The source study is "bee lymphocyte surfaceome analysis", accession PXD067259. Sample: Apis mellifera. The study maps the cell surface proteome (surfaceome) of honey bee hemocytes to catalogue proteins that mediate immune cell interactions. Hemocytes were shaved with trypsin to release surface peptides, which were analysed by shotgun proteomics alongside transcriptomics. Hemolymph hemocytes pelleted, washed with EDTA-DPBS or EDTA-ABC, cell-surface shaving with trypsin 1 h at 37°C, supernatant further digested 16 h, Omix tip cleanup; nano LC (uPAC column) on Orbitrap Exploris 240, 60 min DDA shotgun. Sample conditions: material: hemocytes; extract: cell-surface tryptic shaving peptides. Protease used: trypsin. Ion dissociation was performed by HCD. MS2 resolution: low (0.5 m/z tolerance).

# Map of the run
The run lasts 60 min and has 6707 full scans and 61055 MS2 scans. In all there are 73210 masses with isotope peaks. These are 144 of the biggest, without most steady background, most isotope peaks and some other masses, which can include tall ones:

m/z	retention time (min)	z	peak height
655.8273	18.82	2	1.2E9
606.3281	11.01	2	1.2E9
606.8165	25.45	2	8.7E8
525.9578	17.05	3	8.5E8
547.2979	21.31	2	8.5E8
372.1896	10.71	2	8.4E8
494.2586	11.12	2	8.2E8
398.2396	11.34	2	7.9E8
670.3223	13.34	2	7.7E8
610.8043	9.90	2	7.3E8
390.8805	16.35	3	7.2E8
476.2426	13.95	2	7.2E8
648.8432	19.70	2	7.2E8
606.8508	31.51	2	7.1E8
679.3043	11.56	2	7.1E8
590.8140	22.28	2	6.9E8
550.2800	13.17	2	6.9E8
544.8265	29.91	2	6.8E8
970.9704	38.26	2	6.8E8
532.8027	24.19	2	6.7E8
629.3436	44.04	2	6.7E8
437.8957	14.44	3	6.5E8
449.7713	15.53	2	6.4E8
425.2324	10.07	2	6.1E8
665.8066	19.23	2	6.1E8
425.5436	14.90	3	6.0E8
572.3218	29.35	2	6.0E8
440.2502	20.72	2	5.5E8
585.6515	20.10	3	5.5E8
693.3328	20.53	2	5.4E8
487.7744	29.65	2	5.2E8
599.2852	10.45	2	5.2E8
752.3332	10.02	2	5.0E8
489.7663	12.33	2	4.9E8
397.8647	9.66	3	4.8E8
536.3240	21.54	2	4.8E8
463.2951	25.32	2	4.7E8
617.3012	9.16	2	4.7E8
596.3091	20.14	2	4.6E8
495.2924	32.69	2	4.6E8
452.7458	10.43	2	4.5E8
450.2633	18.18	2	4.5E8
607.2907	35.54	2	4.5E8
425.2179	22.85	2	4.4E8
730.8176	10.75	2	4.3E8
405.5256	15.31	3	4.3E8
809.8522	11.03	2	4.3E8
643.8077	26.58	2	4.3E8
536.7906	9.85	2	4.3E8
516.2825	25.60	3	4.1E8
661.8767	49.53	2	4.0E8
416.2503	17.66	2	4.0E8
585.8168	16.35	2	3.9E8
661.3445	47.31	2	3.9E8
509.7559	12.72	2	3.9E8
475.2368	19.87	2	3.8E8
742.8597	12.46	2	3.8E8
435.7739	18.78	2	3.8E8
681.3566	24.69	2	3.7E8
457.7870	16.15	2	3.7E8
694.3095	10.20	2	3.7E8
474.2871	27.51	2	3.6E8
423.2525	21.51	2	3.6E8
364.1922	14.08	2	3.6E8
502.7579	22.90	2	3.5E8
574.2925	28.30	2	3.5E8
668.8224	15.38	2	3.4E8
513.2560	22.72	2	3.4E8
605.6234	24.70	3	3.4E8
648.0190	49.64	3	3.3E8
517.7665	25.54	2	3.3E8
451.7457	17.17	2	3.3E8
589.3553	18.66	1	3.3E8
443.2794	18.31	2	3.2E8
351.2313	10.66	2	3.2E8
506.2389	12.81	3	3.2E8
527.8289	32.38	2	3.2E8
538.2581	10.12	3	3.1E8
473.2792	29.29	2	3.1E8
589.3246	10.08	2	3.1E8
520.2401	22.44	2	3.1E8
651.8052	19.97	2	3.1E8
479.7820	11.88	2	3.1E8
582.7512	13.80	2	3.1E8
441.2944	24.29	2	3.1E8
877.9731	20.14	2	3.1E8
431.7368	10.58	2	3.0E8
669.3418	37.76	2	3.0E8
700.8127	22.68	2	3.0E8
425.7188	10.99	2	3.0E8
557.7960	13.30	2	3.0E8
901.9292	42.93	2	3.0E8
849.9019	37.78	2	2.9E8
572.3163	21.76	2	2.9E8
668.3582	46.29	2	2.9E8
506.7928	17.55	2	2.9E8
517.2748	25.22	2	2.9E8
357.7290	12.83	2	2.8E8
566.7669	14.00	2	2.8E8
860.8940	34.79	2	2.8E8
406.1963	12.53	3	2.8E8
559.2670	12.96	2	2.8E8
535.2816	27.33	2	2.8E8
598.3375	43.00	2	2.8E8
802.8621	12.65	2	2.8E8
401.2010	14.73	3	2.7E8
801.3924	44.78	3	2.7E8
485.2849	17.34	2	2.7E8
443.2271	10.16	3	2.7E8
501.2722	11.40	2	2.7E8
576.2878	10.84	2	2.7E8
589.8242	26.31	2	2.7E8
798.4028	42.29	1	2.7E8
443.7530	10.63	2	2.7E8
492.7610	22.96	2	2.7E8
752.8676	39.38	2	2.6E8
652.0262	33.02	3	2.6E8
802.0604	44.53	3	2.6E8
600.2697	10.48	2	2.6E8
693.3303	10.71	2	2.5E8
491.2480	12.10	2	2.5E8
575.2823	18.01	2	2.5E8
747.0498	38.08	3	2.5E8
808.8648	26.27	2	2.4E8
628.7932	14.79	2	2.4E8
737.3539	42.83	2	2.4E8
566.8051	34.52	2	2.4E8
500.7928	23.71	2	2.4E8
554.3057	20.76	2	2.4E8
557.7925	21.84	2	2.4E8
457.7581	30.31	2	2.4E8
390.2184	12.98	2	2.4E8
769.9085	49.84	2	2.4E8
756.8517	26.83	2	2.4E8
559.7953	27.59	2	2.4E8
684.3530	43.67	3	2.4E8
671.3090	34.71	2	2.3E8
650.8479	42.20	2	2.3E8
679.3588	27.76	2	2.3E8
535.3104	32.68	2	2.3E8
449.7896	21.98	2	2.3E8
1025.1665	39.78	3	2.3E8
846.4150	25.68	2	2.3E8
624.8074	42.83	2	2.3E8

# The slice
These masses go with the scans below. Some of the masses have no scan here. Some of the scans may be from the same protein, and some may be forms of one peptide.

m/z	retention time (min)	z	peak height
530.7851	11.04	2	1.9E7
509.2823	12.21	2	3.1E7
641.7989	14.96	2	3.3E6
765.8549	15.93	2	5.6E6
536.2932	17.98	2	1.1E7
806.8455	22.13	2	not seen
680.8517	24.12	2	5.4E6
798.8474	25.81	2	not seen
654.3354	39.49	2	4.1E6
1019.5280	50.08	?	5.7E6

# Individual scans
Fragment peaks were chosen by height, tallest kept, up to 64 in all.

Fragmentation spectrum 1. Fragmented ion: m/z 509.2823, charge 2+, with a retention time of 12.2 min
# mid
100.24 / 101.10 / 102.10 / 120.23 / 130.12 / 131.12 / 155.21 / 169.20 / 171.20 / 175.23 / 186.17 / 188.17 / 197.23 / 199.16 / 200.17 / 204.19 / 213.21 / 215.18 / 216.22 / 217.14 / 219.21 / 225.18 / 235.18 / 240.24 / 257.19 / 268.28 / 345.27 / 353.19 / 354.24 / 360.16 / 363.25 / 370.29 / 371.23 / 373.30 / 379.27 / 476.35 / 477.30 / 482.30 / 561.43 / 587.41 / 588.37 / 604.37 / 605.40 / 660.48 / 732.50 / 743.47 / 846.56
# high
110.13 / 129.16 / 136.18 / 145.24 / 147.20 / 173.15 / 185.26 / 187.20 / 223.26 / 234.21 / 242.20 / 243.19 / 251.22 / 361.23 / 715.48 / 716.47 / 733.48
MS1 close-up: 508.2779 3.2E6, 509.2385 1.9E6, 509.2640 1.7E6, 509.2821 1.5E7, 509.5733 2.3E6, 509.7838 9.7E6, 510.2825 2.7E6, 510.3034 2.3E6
Hits:
  ATIQQLESK | very high
Source protein: Myosin heavy chain, non-muscle isoform X1 (412092, A0A7M7GY82)
Assigned peaks:
mz,ion
147.20,y1
234.21,y2
363.25,y3
476.35,y4
604.37,y5
732.50,y6
173.15,b2
129.16,y1-H2O
216.22,y2-H2O
217.14,y2-NH3
345.27,y3-H2O
155.21,b2-H2O
268.28,b3-H2O
145.24,a2

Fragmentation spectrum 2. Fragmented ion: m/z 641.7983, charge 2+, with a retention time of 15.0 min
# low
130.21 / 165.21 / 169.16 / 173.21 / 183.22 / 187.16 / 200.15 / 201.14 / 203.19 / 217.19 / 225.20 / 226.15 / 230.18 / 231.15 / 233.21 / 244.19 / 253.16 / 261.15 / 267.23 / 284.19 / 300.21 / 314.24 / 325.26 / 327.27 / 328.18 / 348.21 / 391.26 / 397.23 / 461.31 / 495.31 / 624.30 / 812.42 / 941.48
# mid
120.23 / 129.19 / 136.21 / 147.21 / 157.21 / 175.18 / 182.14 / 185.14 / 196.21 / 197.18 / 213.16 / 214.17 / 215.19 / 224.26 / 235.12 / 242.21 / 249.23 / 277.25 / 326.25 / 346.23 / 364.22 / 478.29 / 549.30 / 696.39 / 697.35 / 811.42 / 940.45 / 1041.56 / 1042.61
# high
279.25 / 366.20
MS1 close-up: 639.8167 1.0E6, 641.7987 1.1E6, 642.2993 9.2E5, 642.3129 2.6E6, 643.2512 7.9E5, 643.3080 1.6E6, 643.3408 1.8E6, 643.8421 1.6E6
Hits:
  QLTEDFASSER | very high
Source protein: Myosin heavy chain, non-muscle isoform X1 (412092, A0A7M7GY82)
Assigned peaks:
mz,ion
175.18,y1
391.26,y3
478.29,y4
549.30,y5
696.39,y6
811.42,y7
940.45,y8
1041.56,y9
242.21,b2
157.21,y1-H2O
461.31,y4-NH3
224.26,b2-H2O
325.26,b3-H2O
326.25,b3-NH3
214.17,a2
120.23,Imm-F
697.35,y6 isotope
812.42,y7 isotope
941.48,y8 isotope
1042.61,y9 isotope

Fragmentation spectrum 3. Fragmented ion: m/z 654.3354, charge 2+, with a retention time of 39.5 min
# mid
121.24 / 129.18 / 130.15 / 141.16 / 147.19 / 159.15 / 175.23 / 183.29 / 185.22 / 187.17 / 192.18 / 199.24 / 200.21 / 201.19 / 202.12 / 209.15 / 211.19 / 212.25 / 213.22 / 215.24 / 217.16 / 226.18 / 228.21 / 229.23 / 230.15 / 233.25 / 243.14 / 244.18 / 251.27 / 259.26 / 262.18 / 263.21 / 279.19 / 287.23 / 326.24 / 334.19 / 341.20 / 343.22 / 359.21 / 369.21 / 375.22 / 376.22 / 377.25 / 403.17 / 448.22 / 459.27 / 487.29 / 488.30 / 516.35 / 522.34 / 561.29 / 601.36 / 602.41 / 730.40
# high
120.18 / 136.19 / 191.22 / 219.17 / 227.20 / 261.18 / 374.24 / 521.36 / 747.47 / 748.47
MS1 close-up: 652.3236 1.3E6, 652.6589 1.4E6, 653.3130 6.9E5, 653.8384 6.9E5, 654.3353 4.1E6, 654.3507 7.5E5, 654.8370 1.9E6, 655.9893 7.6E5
Hits:
  AFDNIPEFLNK | very high
Source protein: non-specific serine/threonine protein kinase (LOC552691, A0A7M7L5I7)
Assigned peaks:
mz,ion
147.19,y1
261.18,y2
374.24,y3
521.36,y4
747.47,y6
219.17,b2
334.19,b3
448.22,b4
561.29,b5
129.18,y1-H2O
244.18,y2-NH3
730.40,y6-NH3
191.22,a2
120.18,Imm-F
375.22,y3 isotope
522.34,y4 isotope
748.47,y6 isotope

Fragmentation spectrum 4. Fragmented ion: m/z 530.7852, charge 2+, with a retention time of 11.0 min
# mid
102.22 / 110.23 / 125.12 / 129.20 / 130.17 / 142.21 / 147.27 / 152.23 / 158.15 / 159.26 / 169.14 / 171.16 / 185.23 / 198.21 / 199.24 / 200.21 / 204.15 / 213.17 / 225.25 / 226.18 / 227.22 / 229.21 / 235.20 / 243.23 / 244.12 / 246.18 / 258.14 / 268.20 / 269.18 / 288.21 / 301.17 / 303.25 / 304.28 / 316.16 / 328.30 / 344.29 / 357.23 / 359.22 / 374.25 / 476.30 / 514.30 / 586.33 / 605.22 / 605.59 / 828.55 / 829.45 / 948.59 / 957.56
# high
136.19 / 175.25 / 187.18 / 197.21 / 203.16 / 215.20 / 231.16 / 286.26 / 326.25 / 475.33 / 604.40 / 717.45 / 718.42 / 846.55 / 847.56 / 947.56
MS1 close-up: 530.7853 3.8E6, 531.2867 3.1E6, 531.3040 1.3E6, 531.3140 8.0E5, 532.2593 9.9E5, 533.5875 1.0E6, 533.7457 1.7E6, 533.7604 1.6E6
Hits:
  LTELETAQR | very high
Source protein: Myosin heavy chain, non-muscle isoform X1 (412092, A0A7M7GY82)
Assigned peaks:
mz,ion
175.25,y1
303.25,y2
374.25,y3
475.33,y4
604.40,y5
717.45,y6
359.22,y6++
846.55,y7
947.56,y8
215.20,b2
344.29,b3
158.15,y1-NH3
286.26,y2-NH3
357.23,y3-NH3
197.21,b2-H2O
326.25,b3-H2O
187.18,a2
316.16,a3
586.33,b5 or y5-H2O
476.30,y4 isotope
605.22,y5 isotope
718.42,y6 isotope
847.56,y7 isotope
948.59,y8 isotope

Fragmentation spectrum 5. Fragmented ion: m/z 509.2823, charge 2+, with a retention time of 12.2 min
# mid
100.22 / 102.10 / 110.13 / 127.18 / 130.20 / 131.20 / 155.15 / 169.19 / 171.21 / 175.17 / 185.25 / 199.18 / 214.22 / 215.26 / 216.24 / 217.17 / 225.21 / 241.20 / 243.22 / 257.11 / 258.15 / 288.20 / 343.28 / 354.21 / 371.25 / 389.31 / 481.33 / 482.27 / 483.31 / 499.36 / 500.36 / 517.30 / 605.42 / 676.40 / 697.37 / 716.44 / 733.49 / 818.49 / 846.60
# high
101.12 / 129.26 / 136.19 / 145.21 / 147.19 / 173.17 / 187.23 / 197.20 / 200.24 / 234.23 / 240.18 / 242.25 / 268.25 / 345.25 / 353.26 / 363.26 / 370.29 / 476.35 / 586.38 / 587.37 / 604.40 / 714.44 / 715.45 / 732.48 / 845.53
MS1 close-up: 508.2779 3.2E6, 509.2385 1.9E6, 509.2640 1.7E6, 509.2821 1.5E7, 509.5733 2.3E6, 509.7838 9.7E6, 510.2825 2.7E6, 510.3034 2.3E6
Same precursor as scan 1 and at about the same time. The peaks in common include that scan's b2, y1, y2, y3, y4, y5 and y6.
Hits:
  ATIQQLESK | very high
Source protein: Myosin heavy chain, non-muscle isoform X1 (412092, A0A7M7GY82)
Assigned peaks:
mz,ion
147.19,y1
234.23,y2
363.26,y3
476.35,y4
604.40,y5
732.48,y6
845.53,y7
173.17,b2
129.26,y1-H2O
155.15,b2-H2O
268.25,b3-H2O
145.21,a2
500.36,p-H2O++
605.42,y5 isotope
733.49,y6 isotope
846.60,y7 isotope

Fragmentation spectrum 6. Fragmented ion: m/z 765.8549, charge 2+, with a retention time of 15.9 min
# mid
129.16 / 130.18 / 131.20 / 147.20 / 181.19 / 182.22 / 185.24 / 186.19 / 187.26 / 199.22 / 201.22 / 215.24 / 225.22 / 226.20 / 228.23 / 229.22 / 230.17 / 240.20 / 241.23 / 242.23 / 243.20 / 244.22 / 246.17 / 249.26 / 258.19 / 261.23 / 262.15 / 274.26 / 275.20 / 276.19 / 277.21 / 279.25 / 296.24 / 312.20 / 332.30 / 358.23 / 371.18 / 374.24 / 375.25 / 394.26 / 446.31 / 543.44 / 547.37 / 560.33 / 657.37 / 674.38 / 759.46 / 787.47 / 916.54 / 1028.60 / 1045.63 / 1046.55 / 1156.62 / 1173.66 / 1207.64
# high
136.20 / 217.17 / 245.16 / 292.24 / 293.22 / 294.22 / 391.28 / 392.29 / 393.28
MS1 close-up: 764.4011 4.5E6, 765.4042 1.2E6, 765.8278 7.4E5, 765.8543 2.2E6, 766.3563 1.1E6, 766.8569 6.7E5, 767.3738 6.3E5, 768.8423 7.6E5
Hits:
  DELQEELNNNANK | very high
Source protein: Myosin heavy chain, non-muscle isoform X1 (412092, A0A7M7GY82)
Assigned peaks:
mz,ion
147.20,y1
261.23,y2
332.30,y3
446.31,y4
560.33,y5
674.38,y6
787.47,y7
916.54,y8
1045.63,y9
1173.66,y10
245.16,b2
358.23,b3
129.16,y1-H2O
244.22,y2-NH3
657.37,y6-NH3
1028.60,y9-NH3
1156.62,y10-NH3
217.17,a2
1046.55,y9 isotope

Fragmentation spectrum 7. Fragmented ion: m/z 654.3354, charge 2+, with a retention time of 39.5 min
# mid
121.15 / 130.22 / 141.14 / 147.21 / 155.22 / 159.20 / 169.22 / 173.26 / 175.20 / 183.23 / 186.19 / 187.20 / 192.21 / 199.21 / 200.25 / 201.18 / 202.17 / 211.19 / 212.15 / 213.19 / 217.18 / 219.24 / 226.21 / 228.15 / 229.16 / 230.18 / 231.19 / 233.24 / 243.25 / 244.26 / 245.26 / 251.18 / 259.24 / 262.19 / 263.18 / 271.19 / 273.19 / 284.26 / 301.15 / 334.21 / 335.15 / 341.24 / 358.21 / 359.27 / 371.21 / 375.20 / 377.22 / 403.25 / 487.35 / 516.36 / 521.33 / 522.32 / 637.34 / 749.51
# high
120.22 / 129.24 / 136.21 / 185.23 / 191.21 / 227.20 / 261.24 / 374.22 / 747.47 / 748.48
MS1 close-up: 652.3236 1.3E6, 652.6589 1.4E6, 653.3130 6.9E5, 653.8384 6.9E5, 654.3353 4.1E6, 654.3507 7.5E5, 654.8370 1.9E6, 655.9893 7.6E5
The same precursor as scan 3 and at about the same time. Recurring here: scan 3's b2, b3, y1, y2, y3, y4 and y6.
Hits:
  AFDNIPEFLNK | very high
Source protein: non-specific serine/threonine protein kinase (LOC552691, A0A7M7L5I7)
Assigned peaks:
mz,ion
147.21,y1
261.24,y2
374.22,y3
521.33,y4
747.47,y6
219.24,b2
334.21,b3
129.24,y1-H2O
243.25,y2-H2O
201.18,b2-H2O
191.21,a2
120.22,Imm-F

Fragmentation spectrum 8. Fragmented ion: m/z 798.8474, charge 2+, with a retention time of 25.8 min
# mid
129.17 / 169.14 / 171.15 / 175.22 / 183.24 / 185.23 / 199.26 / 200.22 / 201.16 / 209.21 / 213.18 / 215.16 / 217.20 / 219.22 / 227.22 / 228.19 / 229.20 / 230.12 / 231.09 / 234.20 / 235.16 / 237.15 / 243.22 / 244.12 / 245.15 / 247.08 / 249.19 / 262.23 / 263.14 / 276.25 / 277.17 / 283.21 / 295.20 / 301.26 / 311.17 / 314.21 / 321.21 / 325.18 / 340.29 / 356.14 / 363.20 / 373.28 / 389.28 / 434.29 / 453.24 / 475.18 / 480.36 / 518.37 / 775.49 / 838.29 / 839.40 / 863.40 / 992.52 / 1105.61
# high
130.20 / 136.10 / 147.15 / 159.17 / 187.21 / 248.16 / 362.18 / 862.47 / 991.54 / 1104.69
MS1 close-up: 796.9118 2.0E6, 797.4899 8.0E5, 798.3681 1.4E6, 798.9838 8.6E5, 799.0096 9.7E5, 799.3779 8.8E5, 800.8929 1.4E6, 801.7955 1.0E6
Hits:
  MDDMLESQEELTR | very high
Source protein: Myosin heavy chain, non-muscle isoform X1 (412092, A0A7M7GY82)
Assigned peaks:
mz,ion
175.22,y1
276.25,y2
389.28,y3
518.37,y4
775.49,y6
862.47,y7
991.54,y8
1104.69,y9
247.08,b2
362.18,b3
475.18,b4-H2O
219.22,a2
363.20,b3 isotope
863.40,y7 isotope
992.52,y8 isotope
1105.61,y9 isotope

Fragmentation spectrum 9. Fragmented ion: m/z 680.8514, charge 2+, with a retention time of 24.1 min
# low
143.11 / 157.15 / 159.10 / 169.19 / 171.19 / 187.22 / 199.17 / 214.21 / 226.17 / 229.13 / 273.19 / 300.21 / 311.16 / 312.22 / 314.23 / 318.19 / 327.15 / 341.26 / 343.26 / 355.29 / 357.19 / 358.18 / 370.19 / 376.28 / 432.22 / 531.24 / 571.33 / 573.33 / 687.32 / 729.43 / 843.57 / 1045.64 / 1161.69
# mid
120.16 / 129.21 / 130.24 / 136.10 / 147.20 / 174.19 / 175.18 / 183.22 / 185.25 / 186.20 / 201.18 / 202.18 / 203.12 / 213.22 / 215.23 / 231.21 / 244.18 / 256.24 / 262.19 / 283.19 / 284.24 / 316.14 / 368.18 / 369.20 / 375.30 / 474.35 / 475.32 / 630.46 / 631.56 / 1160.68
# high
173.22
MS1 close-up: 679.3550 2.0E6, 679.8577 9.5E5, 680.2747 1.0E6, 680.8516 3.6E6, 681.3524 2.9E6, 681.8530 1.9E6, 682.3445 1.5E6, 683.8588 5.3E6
Hits:
  SLDDSNVGVVIDK | very high
Source protein: non-specific serine/threonine protein kinase (LOC552691, A0A7M7L5I7)
Assigned peaks:
mz,ion
147.20,y1
262.19,y2
375.30,y3
474.35,y4
573.33,y5
630.46,y6
729.43,y7
843.57,y8
1045.64,y10
1160.68,y11
201.18,b2
316.14,b3
129.21,y1-H2O
244.18,y2-H2O
358.18,y3-NH3
183.22,b2-H2O
173.22,a2
376.28,y3 isotope
475.32,y4 isotope
631.56,y6 isotope
1161.69,y11 isotope

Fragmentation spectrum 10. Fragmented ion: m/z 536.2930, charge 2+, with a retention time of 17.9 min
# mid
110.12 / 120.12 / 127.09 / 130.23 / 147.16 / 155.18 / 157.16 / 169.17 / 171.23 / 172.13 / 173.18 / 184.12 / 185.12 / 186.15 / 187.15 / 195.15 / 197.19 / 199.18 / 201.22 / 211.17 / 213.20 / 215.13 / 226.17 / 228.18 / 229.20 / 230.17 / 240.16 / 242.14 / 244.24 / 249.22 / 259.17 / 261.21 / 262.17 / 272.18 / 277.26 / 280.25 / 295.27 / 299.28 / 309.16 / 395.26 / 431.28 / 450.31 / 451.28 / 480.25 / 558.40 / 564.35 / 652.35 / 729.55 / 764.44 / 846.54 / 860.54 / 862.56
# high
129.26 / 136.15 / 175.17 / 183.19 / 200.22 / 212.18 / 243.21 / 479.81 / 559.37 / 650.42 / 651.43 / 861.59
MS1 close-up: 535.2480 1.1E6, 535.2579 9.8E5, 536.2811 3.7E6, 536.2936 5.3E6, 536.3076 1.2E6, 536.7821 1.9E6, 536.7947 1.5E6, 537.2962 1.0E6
Hits:
  GGPPISLSSTR | low
Source protein: Myosin heavy chain, non-muscle isoform X1 (412092, A0A7M7GY82), if the peptide is right
Assigned peaks:
mz,ion
175.17,y1
450.31,y4
650.42,y6
860.54,y8
212.18,b3
309.16,b4
157.16,y1-H2O
259.17,y2-NH3

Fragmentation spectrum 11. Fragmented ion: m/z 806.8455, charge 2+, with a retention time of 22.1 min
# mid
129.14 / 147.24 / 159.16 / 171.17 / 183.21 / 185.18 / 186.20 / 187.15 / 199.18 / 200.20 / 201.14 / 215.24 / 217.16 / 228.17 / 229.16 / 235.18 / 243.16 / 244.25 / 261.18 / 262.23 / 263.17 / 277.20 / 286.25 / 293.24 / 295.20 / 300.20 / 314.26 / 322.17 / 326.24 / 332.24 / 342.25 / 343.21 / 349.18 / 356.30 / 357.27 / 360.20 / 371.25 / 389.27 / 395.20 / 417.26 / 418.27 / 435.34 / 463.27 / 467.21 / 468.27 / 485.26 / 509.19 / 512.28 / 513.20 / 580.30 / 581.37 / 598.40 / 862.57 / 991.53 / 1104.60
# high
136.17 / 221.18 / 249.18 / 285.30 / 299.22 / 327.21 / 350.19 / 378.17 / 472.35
Relative to scan 8, this peptide measures about 16.00 Da heavier. Shared peaks include that scan's y3, y7, y8 and y9. Shifted by that mass: scan 8's b3 to 378.17.
Hits:
  M[+15.9949]DDMLESQEELTR | very high
Source protein: Myosin heavy chain, non-muscle isoform X1 (412092, A0A7M7GY82)
Assigned peaks:
mz,ion
389.27,y3
862.57,y7
991.53,y8
1104.60,y9
378.17,b3
509.19,b4
371.25,y3-H2O
360.20,b3-H2O
235.18,a2
350.19,a3

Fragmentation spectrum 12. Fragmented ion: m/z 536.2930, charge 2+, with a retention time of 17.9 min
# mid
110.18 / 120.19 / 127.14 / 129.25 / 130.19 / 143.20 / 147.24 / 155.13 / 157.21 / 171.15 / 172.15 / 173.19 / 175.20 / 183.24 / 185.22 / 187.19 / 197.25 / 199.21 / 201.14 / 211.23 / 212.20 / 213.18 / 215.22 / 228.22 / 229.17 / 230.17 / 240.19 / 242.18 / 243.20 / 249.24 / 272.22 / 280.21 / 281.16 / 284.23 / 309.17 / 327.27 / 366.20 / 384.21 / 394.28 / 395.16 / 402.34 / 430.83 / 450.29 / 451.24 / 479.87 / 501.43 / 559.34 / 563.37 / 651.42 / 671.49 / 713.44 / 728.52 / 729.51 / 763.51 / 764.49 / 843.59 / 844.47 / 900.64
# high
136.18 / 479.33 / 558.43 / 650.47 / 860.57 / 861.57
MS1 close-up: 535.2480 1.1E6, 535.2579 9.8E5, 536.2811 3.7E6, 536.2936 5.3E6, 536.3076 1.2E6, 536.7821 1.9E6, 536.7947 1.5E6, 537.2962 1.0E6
Hits:
  GGPPISLSSTR | very high
Source protein: Myosin heavy chain, non-muscle isoform X1 (412092, A0A7M7GY82)
Assigned peaks:
mz,ion
175.20,y1
450.29,y4
563.37,y5
650.47,y6
763.51,y7
860.57,y8
430.83,y8++
479.33,y9++
212.20,b3
309.17,b4
157.21,y1-H2O
281.16,a4
651.42,y6 isotope
764.49,y7 isotope
861.57,y8 isotope

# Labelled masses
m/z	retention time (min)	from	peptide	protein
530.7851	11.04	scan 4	LTELETAQR	Myosin heavy chain, non-muscle isoform X1 (A0A7M7GY82)
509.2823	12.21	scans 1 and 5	ATIQQLESK	Myosin heavy chain, non-muscle isoform X1 (A0A7M7GY82)
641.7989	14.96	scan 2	QLTEDFASSER	Myosin heavy chain, non-muscle isoform X1 (A0A7M7GY82)
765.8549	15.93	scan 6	DELQEELNNNANK	Myosin heavy chain, non-muscle isoform X1 (A0A7M7GY82)
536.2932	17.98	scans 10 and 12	GGPPISLSSTR	Myosin heavy chain, non-muscle isoform X1 (A0A7M7GY82)
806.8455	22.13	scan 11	M[+15.9949]DDMLESQEELTR	Myosin heavy chain, non-muscle isoform X1 (A0A7M7GY82)
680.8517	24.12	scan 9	SLDDSNVGVVIDK	non-specific serine/threonine protein kinase (A0A7M7L5I7)
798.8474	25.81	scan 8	MDDMLESQEELTR	Myosin heavy chain, non-muscle isoform X1 (A0A7M7GY82)
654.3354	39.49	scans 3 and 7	AFDNIPEFLNK	non-specific serine/threonine protein kinase (A0A7M7L5I7)
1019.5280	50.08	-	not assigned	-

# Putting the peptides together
- Scans 1, 2, 4, 5, 6, 8, 11 and 12: 6 peptides of Myosin heavy chain, non-muscle isoform X1 (412092, A0A7M7GY82). These scans cover residues 1704-1714, 1724-1736, 1814-1822, 1827-1835, 1920-1932 and 1944-1954 of its 1983 residues. Scan 10 may belong here too.
- Scans 3, 7 and 9: 2 peptides of non-specific serine/threonine protein kinase (LOC552691, A0A7M7L5I7). These scans cover residues 275-285 and 382-394 of its 496 residues.